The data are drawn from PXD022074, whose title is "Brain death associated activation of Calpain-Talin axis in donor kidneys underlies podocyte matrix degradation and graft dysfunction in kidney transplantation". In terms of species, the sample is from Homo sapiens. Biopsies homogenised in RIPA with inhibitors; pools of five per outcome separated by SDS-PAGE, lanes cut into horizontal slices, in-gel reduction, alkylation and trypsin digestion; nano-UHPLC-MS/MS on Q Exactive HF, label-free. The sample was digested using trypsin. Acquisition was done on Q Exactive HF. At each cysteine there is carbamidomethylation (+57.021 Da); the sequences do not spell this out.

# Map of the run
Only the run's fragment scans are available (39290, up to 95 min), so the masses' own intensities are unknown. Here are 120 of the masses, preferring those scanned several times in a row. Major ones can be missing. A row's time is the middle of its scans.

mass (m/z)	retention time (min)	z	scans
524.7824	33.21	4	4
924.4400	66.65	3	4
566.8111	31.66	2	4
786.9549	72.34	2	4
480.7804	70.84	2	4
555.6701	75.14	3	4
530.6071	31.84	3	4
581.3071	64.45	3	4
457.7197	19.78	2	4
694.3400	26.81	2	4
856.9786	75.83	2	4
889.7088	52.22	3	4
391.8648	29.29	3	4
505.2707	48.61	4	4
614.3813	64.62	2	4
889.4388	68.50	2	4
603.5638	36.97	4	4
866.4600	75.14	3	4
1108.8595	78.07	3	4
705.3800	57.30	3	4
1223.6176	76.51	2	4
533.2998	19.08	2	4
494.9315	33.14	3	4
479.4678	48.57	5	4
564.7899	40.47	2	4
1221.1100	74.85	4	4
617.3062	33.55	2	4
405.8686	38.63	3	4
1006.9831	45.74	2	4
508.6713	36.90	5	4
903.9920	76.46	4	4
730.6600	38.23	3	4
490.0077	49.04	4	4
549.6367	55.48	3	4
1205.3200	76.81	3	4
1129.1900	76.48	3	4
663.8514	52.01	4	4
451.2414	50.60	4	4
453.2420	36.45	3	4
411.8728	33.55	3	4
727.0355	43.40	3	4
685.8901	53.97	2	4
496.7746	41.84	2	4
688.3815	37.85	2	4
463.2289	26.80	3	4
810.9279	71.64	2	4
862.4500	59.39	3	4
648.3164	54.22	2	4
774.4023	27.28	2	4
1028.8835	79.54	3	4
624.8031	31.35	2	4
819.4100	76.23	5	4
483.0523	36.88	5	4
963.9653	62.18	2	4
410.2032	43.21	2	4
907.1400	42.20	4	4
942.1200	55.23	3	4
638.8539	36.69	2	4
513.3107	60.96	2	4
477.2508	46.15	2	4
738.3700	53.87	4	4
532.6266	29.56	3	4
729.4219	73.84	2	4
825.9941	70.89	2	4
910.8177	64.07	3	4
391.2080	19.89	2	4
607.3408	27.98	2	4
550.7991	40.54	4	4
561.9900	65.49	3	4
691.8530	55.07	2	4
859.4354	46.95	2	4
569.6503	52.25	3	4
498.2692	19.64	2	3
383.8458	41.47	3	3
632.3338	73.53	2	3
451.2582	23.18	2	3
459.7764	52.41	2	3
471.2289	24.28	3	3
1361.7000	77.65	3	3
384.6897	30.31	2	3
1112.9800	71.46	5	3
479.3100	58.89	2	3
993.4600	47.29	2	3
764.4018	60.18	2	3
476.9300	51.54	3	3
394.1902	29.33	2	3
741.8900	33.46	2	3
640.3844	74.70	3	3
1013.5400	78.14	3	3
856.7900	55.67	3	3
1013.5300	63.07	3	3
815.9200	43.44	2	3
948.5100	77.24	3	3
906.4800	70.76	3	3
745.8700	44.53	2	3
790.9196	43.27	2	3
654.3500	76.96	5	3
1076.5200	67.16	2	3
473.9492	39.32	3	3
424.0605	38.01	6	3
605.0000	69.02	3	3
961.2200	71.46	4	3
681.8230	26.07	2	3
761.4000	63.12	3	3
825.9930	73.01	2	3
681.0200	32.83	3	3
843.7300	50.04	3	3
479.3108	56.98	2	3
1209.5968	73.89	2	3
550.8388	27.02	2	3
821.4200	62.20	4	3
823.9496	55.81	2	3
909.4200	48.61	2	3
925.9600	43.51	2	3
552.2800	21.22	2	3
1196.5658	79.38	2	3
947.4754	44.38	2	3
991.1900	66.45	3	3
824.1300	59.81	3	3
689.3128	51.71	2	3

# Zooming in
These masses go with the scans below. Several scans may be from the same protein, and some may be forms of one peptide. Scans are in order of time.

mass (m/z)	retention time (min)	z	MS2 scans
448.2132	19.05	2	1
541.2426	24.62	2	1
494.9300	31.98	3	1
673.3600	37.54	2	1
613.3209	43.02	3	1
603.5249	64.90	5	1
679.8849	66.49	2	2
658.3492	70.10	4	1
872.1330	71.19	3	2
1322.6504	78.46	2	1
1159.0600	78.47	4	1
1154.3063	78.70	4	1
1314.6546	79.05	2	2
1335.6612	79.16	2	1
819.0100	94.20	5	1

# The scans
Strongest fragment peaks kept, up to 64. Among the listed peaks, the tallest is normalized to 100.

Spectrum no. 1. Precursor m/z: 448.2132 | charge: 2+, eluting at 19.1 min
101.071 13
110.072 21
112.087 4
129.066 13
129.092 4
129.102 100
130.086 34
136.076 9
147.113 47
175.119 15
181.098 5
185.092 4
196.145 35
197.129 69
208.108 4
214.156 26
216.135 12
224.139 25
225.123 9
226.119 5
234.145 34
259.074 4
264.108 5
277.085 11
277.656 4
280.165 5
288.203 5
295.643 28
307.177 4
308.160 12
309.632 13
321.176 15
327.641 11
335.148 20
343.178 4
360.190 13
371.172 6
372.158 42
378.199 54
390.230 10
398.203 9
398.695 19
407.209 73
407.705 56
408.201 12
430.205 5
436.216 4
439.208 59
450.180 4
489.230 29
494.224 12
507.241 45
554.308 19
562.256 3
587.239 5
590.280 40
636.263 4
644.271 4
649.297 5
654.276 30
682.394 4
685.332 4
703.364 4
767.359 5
Sequences that fit:
1. QLM(ox)EGSSK, probability 99%
From: 3-hydroxyisobutyryl-CoA hydrolase, mitochondrial (HIBCH, Q6NVY1)
Peak identities:
- 101.071: a1
- 129.102: y1-H2O
- 130.086: y1-NH3
- 147.113: y1
- 214.156: a2
- 216.135: y2-H2O
- 224.139: b2-H2O
- 225.123: b2-NH3
- 234.145: y2
- 259.074: int M(ox)E-H2O
- 277.085: int M(ox)E
- 295.643: y6-CH4SO^2
- 321.176: y3
- 327.641: y6^2
- 360.190: y4-H2O
- 371.172: b3-H2O
- 372.158: b3-NH3
- 378.199: y4
- 439.208: precursor-H2O^2
- 489.230: y5-H2O
- 507.241: y5
- 590.280: y6-CH4SO
- 636.263: y6-H2O
- 644.271: b6-H2O
- 654.276: y6
- 703.364: y7-CH4SO
- 767.359: y7

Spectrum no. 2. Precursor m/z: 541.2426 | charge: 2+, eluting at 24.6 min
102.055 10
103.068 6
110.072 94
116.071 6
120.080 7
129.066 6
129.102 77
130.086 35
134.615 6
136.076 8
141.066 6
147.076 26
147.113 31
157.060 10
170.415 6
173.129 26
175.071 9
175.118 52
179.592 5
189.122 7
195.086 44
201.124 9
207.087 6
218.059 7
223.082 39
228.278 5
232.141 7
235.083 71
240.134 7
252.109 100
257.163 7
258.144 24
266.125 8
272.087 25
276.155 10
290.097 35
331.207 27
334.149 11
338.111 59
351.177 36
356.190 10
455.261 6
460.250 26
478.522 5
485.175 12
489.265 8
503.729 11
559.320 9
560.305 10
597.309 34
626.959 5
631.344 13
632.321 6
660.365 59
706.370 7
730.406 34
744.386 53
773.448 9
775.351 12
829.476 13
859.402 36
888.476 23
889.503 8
Sequences that fit:
1. (fo)-GHDFHEGVR, probability 85%
From: 3-hydroxyisobutyryl-CoA hydrolase, mitochondrial (HIBCH, Q6NVY1)
Peak identities:
- 102.055: Imm-E
- 110.072: Imm-H
- 120.080: Imm-F
- 175.118: y1
- 195.086: a2
- 223.082: b2
- 257.163: y2-NH3
- 331.207: y3
- 338.111: b3
- 460.250: y4
- 485.175: b4
- 597.309: y5
- 859.402: y7

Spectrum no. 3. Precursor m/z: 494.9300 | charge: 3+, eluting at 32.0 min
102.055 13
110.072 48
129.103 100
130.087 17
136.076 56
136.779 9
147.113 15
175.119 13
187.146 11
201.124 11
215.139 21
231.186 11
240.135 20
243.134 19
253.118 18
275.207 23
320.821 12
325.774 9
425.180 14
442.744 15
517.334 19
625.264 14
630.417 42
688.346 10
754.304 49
Sequences that fit:
1. HTDAAEEVLLEKK, probability 99%
From: 3-hydroxyisobutyryl-CoA hydrolase, mitochondrial (HIBCH, Q6NVY1)
Peak identities:
- 102.055: Imm-E
- 110.072: Imm-H
- 129.103: y1-H2O
- 130.087: y1-NH3
- 147.113: y1
- 215.139: int LE-CO
- 243.134: int LE
- 275.207: y2
- 425.180: b4
- 517.334: y4
- 625.264: b6
- 630.417: y5
- 754.304: b7

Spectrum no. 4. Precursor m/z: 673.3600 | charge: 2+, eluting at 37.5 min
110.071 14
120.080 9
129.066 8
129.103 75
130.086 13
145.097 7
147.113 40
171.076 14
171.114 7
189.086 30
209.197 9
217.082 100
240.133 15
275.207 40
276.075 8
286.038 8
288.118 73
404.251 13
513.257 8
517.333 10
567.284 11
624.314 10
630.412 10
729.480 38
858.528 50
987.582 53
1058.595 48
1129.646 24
Compared with scan 3, this peptide measures about 137.06 Da lighter. Shared peaks include that scan's y1, y2, y4 and y5. Shifted by that mass: scan 3's b4 to 288.118 (b3 here).
Sequences that fit:
1. TDAAEEVLLEKK, probability 99%
From: 3-hydroxyisobutyryl-CoA hydrolase, mitochondrial (HIBCH, Q6NVY1)
Peak identities:
- 129.103: y1-H2O
- 130.086: y1-NH3
- 147.113: y1
- 189.086: a2
- 217.082: b2
- 275.207: y2
- 288.118: b3
- 404.251: y3
- 517.333: y4
- 630.412: y5
- 729.480: y6
- 858.528: y7
- 987.582: y8
- 1058.595: y9
- 1129.646: y10

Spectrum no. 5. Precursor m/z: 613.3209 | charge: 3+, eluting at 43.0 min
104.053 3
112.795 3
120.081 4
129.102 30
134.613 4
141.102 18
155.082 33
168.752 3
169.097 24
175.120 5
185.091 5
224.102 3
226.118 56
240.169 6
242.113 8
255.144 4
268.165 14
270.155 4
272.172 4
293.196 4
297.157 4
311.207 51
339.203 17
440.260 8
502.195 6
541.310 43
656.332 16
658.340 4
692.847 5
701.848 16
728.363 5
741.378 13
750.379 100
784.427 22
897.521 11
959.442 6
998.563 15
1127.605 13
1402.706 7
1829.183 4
Sequences that fit:
1. APGIPSGMETLKDTPAPR, probability 99%
From: Sulfotransferase 1A1 (SULT1A1, P50225)
Peak identities:
- 104.053: Imm-M
- 141.102: a2
- 155.082: int PG
- 169.097: b2
- 175.120: y1
- 185.091: int PS
- 224.102: int PSG-H2O
- 226.118: b3
- 242.113: int PSG
- 255.144: y2-NH3
- 268.165: int PGI
- 272.172: y2
- 311.207: a4
- 339.203: b4
- 440.260: y4
- 502.195: int PSGME
- 541.310: y5
- 656.332: y6
- 658.340: y12^2
- 692.847: y13-H2O^2
- 701.848: y13^2
- 741.378: y14-H2O^2
- 750.379: y14^2
- 784.427: y7
- 897.521: y8
- 998.563: y9
- 1127.605: y10
- 1402.706: y13

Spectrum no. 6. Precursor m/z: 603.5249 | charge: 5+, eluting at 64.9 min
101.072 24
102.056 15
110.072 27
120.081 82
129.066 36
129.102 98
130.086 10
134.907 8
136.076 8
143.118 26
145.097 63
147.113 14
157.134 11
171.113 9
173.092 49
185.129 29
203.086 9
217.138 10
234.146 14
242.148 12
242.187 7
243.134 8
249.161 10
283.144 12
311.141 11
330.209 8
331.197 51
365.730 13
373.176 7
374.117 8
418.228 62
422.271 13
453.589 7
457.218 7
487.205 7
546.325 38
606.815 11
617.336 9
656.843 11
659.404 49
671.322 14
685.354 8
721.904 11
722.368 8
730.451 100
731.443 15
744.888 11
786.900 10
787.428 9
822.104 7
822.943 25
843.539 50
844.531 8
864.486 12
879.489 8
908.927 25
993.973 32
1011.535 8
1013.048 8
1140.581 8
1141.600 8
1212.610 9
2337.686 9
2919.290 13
Sequences that fit:
1. AGIATHFVDSEKLAMLEEDLLALKSPSK, probability 99%
From: 3-hydroxyisobutyryl-CoA hydrolase, mitochondrial (HIBCH, Q6NVY1)
Peak identities:
- 101.072: a2
- 102.056: Imm-E
- 110.072: Imm-H
- 120.081: Imm-F
- 129.066: b2
- 129.102: y1-H2O
- 130.086: y1-NH3
- 143.118: int GI-CO
- 145.097: int AT-CO
- 147.113: y1
- 157.134: int IA-CO
- 171.113: int GI
- 173.092: int AT
- 185.129: int IA
- 203.086: int AM
- 234.146: y2
- 242.148: b3
- 242.187: int KL
- 243.134: int LE
- 330.209: y6^2
- 331.197: y3
- 365.730: y7^2
- 374.117: int EED
- 418.228: y4
- 422.271: y8^2
- 457.218: int ATHF
- 487.205: int LEED
- 546.325: y5
- 656.843: y12-NH3^2
- 659.404: y6
- 685.354: b13^2
- 721.904: y13^2
- 730.451: y7
- 787.428: y14^2
- 822.943: y15^2
- 843.539: y8
- 879.489: y16^2

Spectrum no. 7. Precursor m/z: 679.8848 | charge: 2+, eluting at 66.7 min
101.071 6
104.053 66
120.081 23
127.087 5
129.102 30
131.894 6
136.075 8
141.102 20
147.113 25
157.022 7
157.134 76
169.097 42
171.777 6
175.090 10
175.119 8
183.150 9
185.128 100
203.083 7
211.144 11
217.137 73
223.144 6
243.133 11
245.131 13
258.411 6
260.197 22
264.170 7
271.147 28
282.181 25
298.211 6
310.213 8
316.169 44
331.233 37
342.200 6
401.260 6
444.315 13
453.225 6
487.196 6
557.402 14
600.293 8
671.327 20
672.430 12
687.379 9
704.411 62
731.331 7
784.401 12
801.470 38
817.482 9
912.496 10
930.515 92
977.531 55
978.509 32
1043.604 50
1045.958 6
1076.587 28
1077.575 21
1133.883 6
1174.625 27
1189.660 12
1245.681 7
Sequences that fit:
1. LAMLEEDLLALK, probability 99%
From: 3-hydroxyisobutyryl-CoA hydrolase, mitochondrial (HIBCH, Q6NVY1)
Peak identities:
- 104.053: Imm-M
- 129.102: y1-H2O
- 147.113: y1
- 157.134: a2
- 175.090: int AM-CO
- 185.128: b2
- 203.083: int AM
- 217.137: int ML-CO
- 243.133: int LE
- 245.131: int ML
- 260.197: y2
- 298.211: int LLA
- 316.169: b3
- 331.233: y3
- 342.200: int DLL
- 444.315: y4
- 557.402: y5
- 672.430: y6
- 801.470: y7
- 912.496: y8-H2O
- 930.515: y8
- 1043.604: y9
- 1245.681: y11

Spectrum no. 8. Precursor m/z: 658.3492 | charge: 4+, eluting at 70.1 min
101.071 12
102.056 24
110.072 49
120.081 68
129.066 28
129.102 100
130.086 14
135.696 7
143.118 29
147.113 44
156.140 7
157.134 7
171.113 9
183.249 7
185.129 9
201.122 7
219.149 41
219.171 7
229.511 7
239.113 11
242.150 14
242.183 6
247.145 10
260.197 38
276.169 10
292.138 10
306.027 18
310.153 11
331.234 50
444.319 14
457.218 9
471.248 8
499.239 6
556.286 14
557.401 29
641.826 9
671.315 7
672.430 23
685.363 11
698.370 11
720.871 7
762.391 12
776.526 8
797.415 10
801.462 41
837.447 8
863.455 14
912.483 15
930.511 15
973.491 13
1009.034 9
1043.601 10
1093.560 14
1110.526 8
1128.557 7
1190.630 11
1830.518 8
Relative to scan 6, the neutral mass is about 383.22 Da lighter. The peaks in common include scan 6's b2, b3, b13^2 and y1.
Sequences that fit:
1. AGIATHFVDSEKLAM(ox)LEEDLLALK, probability 99%
From: 3-hydroxyisobutyryl-CoA hydrolase, mitochondrial (HIBCH, Q6NVY1)
Peak identities:
- 101.071: a2
- 102.056: Imm-E
- 110.072: Imm-H
- 120.081: Imm-F
- 129.066: b2
- 129.102: y1-H2O
- 130.086: y1-NH3
- 143.118: int GI-CO
- 147.113: y1
- 157.134: int IA-CO
- 171.113: int GI
- 185.129: int IA
- 219.149: int FV-CO
- 239.113: int TH
- 242.150: b3
- 247.145: int FV
- 260.197: y2
- 292.138: int ATH-H2O
- 310.153: int ATH
- 331.234: y3
- 444.319: y4
- 457.218: int ATHF
- 471.248: int EDLL
- 557.401: y5
- 672.430: y6
- 685.363: b13^2
- 698.370: b7
- 720.871: b14^2
- 797.415: b8
- 801.462: y7
- 930.511: y8
- 1043.601: y9
- 1110.526: b11-H2O
- 1190.630: y10

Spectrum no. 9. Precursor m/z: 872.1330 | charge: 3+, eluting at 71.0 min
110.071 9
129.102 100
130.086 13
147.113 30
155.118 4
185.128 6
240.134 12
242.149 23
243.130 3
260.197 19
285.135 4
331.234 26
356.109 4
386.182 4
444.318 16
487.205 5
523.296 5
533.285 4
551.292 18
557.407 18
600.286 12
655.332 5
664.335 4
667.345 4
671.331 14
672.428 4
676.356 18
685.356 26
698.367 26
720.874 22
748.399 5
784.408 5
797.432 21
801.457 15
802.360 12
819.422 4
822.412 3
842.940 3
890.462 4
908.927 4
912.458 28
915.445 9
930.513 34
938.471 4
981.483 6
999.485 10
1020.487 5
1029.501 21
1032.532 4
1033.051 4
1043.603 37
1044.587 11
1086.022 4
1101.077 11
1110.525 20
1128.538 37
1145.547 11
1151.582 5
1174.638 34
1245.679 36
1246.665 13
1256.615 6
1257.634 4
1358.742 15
Compared with scan 8, this peptide measures about 15.99 Da lighter. The peaks in common include that scan's y2, y3, y4, y5, y6, y7, y8 and y9. Moved by the same mass: that scan's y10 to 1174.638.
Sequences that fit:
1. AGIATHFVDSEKLAMLEEDLLALK, probability 99%
From: 3-hydroxyisobutyryl-CoA hydrolase, mitochondrial (HIBCH, Q6NVY1)
Peak identities:
- 110.071: Imm-H
- 129.102: y1-H2O
- 130.086: y1-NH3
- 147.113: y1
- 185.128: int IA
- 242.149: b3
- 260.197: y2
- 285.135: int HF
- 331.234: y3
- 386.182: int THF
- 444.318: y4
- 487.205: int LEED
- 523.296: a6
- 533.285: b6-H2O
- 551.292: b6
- 557.407: y5
- 672.428: y6
- 676.356: b13-H2O^2
- 685.356: b13^2
- 698.367: b7
- 720.874: b14^2
- 797.432: b8
- 801.457: y7
- 842.940: b16^2
- 912.458: b9
- 930.513: y8
- 981.483: b10-H2O
- 999.485: b10
- 1020.487: b19-H2O^2
- 1029.501: b19^2
- 1032.532: y18^2
- 1043.603: y9
- 1086.022: b20^2
- 1101.077: y19^2
- 1110.525: b11-H2O
- 1128.538: b11
- 1151.582: y20^2
- 1174.638: y10
- 1245.679: y11
- 1256.615: b12
- 1358.742: y12

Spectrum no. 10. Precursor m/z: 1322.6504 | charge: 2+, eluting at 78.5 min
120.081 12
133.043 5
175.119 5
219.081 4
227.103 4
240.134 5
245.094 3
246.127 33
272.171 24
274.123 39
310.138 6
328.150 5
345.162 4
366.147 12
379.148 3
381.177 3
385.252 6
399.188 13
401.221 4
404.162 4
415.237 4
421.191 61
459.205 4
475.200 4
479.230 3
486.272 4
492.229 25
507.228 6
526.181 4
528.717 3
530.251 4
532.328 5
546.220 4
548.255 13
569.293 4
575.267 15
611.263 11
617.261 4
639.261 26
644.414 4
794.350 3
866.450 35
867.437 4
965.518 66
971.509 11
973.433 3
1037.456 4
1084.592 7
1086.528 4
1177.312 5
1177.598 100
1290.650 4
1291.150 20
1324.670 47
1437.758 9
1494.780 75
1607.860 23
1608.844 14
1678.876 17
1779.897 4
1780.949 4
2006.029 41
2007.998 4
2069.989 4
Sequences that fit:
1. CLFAM(ox)PETAIGLFPDVGGGYFLPR, probability 99%
From: 3-hydroxyisobutyryl-CoA hydrolase, mitochondrial (HIBCH, Q6NVY1)
Peak identities:
- 120.081: Imm-F
- 133.043: a1
- 175.119: y1
- 219.081: int AM(ox)
- 227.103: int PE
- 245.094: int M(ox)P
- 246.127: a2
- 272.171: y2
- 274.123: b2
- 310.138: int PET-H2O
- 328.150: int PET
- 366.147: int FAM(ox)
- 385.252: y3
- 399.188: int PETA
- 415.237: int GLFP
- 421.191: b3
- 479.230: int LFAM(ox)
- 492.229: b4
- 532.328: y4
- 569.293: int PETAIG
- 575.267: b5-CH4SO
- 639.261: b5
- 866.450: y8
- 965.518: y9
- 1037.456: b9
- 1086.528: b10-CH4SO
- 1177.598: y11
- 1290.650: precursor-CH4SO^2
- 1324.670: y12
- 1437.758: y13
- 1494.780: y14
- 1607.860: y15
- 1678.876: y16
- 2006.029: y19

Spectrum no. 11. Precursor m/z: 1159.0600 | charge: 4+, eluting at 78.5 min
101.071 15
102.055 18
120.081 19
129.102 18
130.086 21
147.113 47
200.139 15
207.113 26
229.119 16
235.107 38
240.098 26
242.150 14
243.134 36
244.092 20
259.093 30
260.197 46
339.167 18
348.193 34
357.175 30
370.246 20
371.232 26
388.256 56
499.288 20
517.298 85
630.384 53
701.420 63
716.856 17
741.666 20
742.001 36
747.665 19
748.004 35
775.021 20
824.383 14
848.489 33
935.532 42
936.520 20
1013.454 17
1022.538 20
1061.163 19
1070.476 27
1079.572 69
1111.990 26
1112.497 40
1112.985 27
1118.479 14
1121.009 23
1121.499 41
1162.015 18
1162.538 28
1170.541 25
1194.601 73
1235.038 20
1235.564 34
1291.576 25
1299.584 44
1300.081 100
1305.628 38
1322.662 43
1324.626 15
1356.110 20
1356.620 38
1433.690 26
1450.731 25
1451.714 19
Sequences that fit:
1. SFILEEHM(ox)DKINSCFSANTVEEIIENLQQDGSSFALEQLK isolated at M+3, probability 90%
2. SFILEEHM(ox)DKINSCFSANTVEEIIEN(deam)LQQDGSSFALEQLK isolated at M+2, probability 10%
A deamidated peptide is hard to tell from a heavier isotope of the unmodified one.
From: 3-hydroxyisobutyryl-CoA hydrolase, mitochondrial (HIBCH, Q6NVY1)
Peak identities (first sequence):
- 101.071: Imm-Q
- 102.055: Imm-E
- 120.081: Imm-F
- 129.102: y1-H2O
- 130.086: y1-NH3
- 147.113: y1
- 207.113: a2
- 229.119: int VE
- 235.107: b2
- 242.150: int LQ
- 243.134: int LE
- 244.092: int EN
- 259.093: int EE
- 260.197: y2
- 339.167: int IEN-H2O
- 348.193: b3
- 357.175: int IEN
- 370.246: y3-H2O
- 371.232: y3-NH3
- 388.256: y3
- 499.288: y4-H2O
- 517.298: y4
- 630.384: y5
- 701.420: y6
- 716.856: y13-H2O^2
- 747.665: b19^3
- 748.004: b19^3 M+1
- 848.489: y7
- 935.532: y8
- 1013.454: b17^2
- 1022.538: y9
- 1070.476: b18^2
- 1079.572: y10
- 1111.990: b19-H2O^2
- 1112.497: b19-NH3^2
- 1118.479: b9
- 1121.009: b19^2
- 1162.015: b20-NH3^2
- 1170.541: b20^2
- 1194.601: y11
- 1299.584: b22^2
- 1300.081: b22^2 M+1
- 1305.628: y12-NH3
- 1322.662: y12
- 1356.110: b23^2
- 1356.620: b23^2 M+1
- 1433.690: y13-NH3
- 1450.731: y13

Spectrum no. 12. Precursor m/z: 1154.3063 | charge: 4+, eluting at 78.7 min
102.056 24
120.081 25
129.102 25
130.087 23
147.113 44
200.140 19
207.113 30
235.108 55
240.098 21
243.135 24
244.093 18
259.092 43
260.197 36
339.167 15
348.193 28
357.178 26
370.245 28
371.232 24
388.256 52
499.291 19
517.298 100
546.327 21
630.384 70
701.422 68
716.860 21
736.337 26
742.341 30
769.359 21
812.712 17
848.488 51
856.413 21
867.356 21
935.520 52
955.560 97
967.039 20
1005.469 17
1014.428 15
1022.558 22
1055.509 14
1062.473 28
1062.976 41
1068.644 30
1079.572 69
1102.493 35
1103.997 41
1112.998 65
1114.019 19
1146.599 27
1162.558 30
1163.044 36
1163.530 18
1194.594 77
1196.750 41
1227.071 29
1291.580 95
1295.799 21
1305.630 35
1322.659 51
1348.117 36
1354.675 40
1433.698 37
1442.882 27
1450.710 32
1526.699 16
Sequences that fit:
1. SFILEEHMDKINSCFSANTVEEIIENLQQDGSSFALEQLK, probability 99%
From: 3-hydroxyisobutyryl-CoA hydrolase, mitochondrial (HIBCH, Q6NVY1)
Peak identities:
- 102.056: Imm-E
- 120.081: Imm-F
- 129.102: y1-H2O
- 130.087: y1-NH3
- 147.113: y1
- 207.113: a2
- 235.108: b2
- 243.135: int LE
- 244.093: int EN
- 259.092: int EE
- 260.197: y2
- 339.167: int IEN-H2O
- 348.193: b3
- 357.178: int IEN
- 370.245: y3-H2O
- 371.232: y3-NH3
- 388.256: y3
- 499.291: y4-H2O
- 517.298: y4
- 630.384: y5
- 701.422: y6
- 716.860: y13-H2O^2
- 742.341: b19^3
- 848.488: y7
- 856.413: b7
- 935.520: y8
- 1005.469: b17^2
- 1022.558: y9
- 1055.509: b27^3
- 1062.473: b18^2
- 1062.976: b18^2 M+1
- 1079.572: y10
- 1102.493: b9
- 1103.997: b19-H2O^2
- 1112.998: b19^2
- 1162.558: b20^2
- 1194.594: y11
- 1227.071: b21^2
- 1291.580: b22^2
- 1305.630: y12-NH3
- 1322.659: y12
- 1348.117: b23^2
- 1433.698: y13-NH3
- 1450.710: y13
Probable co-eluting peptide: NFDFEDVFVKIPQAIAQLSK/2 at m/z 1155.11, with y5 546.327, b7 867.356, y9 955.560, y10 1068.644, y12 1295.799, b11 1354.675, y13 1442.882

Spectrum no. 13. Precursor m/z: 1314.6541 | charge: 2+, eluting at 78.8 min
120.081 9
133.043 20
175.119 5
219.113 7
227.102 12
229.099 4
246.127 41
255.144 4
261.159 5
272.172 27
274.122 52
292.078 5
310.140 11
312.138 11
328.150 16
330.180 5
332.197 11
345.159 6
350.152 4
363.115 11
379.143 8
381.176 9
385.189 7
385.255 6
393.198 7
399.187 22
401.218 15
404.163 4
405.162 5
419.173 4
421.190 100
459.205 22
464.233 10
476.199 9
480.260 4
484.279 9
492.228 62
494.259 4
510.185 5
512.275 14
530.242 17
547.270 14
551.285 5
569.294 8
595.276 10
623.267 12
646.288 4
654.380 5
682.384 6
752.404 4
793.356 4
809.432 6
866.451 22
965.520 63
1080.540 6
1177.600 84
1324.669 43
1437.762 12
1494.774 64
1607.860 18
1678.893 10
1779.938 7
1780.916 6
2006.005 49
Against scan 10, the neutral mass is about 15.99 Da lighter. Recurring here: that scan's y8, y9, y11, y12, y13, y14, y15 and y16. Shifted by that mass: scan 10's b5 to 623.267.
Sequences that fit:
1. CLFAMPETAIGLFPDVGGGYFLPR, probability 99%
From: 3-hydroxyisobutyryl-CoA hydrolase, mitochondrial (HIBCH, Q6NVY1)
Peak identities:
- 120.081: Imm-F
- 133.043: a1
- 175.119: y1
- 219.113: int FA
- 227.102: int PE
- 229.099: int MP
- 246.127: a2
- 255.144: y2-NH3
- 261.159: int LF
- 272.172: y2
- 274.122: b2
- 310.140: int PET-H2O
- 328.150: int PET
- 332.197: int LFA
- 350.152: int FAM
- 385.255: y3
- 393.198: a3
- 399.187: int PETA
- 421.190: b3
- 464.233: a4
- 492.228: b4
- 512.275: int PETAI
- 569.294: int PETAIG
- 595.276: a5
- 623.267: b5
- 752.404: y6
- 809.432: y7
- 866.451: y8
- 965.520: y9
- 1080.540: y10
- 1177.600: y11
- 1324.669: y12
- 1437.762: y13
- 1494.774: y14
- 1607.860: y15
- 1678.893: y16
- 1779.938: y17

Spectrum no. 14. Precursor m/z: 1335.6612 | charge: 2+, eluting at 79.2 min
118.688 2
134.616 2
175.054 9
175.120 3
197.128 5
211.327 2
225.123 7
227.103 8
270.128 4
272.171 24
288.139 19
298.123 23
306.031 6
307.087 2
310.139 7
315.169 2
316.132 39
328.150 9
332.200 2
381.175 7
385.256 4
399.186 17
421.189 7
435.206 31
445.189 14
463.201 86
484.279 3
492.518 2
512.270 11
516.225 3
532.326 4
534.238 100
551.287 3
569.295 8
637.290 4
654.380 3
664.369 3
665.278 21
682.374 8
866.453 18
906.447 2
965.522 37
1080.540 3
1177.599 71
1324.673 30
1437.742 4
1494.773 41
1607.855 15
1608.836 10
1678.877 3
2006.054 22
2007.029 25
Against scan 13, the neutral mass is about 42.01 Da heavier. Shared peaks include that scan's y9, y10, y11, y12, y13, y14, y15 and y16. Shifted by that mass: scan 13's b2 to 316.132, b3 to 463.201, b4 to 534.238, b5 to 665.278.
Sequences that fit:
1. (ac)-CLFAMPETAIGLFPDVGGGYFLPR, probability 90%
From: 3-hydroxyisobutyryl-CoA hydrolase, mitochondrial (HIBCH, Q6NVY1)
Peak identities:
- 175.054: a1
- 175.120: y1
- 227.103: int PE
- 272.171: y2
- 288.139: a2
- 298.123: b2-H2O
- 310.139: int PET-H2O
- 316.132: b2
- 328.150: int PET
- 332.200: int LFA
- 385.256: y3
- 399.186: int PETA
- 435.206: a3
- 445.189: b3-H2O
- 463.201: b3
- 512.270: int PETAI
- 516.225: b4-H2O
- 532.326: y4
- 534.238: b4
- 569.295: int PETAIG
- 665.278: b5
- 866.453: y8
- 965.522: y9
- 1080.540: y10
- 1177.599: y11
- 1324.673: y12
- 1437.742: y13
- 1494.773: y14
- 1607.855: y15
- 1678.877: y16
- 2006.054: y19

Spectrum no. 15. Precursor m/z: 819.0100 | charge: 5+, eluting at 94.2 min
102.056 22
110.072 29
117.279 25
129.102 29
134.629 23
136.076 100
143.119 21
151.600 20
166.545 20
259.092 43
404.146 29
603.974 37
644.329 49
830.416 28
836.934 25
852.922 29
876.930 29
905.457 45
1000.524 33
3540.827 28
Sequences that fit:
1. EEYMLNNAVGSCQKPYVALIHGITMGGGVGLSVHGQFR isolated at M+1, probability 45%
2. EEYMLNN(deam)AVGSCQKPYVALIHGITMGGGVGLSVHGQFR, probability 5%
3. EEYMLN(deam)NAVGSCQKPYVALIHGITMGGGVGLSVHGQFR, probability 5%
A deamidated peptide is hard to tell from a heavier isotope of the unmodified one.
From: 3-hydroxyisobutyryl-CoA hydrolase, mitochondrial (HIBCH, Q6NVY1), if the peptide is right
Peak identities (first sequence):
- 102.056: a1
- 110.072: Imm-H
- 136.076: Imm-Y
- 259.092: b2
- 404.146: b3-H2O
- 603.974: y18^3
- 644.329: y5
- 830.416: y7
- 836.934: y17^2
- 905.457: y18^2
- 1000.524: y9

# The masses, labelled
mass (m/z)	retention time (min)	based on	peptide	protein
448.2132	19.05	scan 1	QLM(ox)EGSSK	HIBCH
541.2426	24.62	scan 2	(fo)-GHDFHEGVR	HIBCH
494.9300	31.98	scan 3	HTDAAEEVLLEKK	HIBCH
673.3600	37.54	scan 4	TDAAEEVLLEKK	HIBCH
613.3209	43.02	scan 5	APGIPSGMETLKDTPAPR	SULT1A1
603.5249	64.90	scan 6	AGIATHFVDSEKLAMLEEDLLALKSPSK	HIBCH
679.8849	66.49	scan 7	LAMLEEDLLALK	HIBCH
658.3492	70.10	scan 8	AGIATHFVDSEKLAM(ox)LEEDLLALK	HIBCH
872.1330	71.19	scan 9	AGIATHFVDSEKLAMLEEDLLALK	HIBCH
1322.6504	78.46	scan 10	CLFAM(ox)PETAIGLFPDVGGGYFLPR	HIBCH
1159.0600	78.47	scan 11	SFILEEHM(ox)DKINSCFSANTVEEIIENLQQDGSSFALEQLK isolated at M+3	HIBCH
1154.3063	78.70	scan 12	SFILEEHMDKINSCFSANTVEEIIENLQQDGSSFALEQLK	HIBCH
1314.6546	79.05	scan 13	CLFAMPETAIGLFPDVGGGYFLPR	HIBCH
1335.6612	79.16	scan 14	(ac)-CLFAMPETAIGLFPDVGGGYFLPR	HIBCH
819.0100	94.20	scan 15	EEYMLNNAVGSCQKPYVALIHGITMGGGVGLSVHGQFR isolated at M+1 (only a guess)	HIBCH, if the peptide is right

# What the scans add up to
- Scans 1, 2, 3, 4, 6, 7, 8, 9, 10, 11, 12, 13 and 14: 9 peptides of 3-hydroxyisobutyryl-CoA hydrolase, mitochondrial (HIBCH, Q6NVY1). These scans cover residues 31-43, 163-186, 210-237, 258-297, 313-320 and 339-347 of its 386 residues. Scan 15 may belong here too.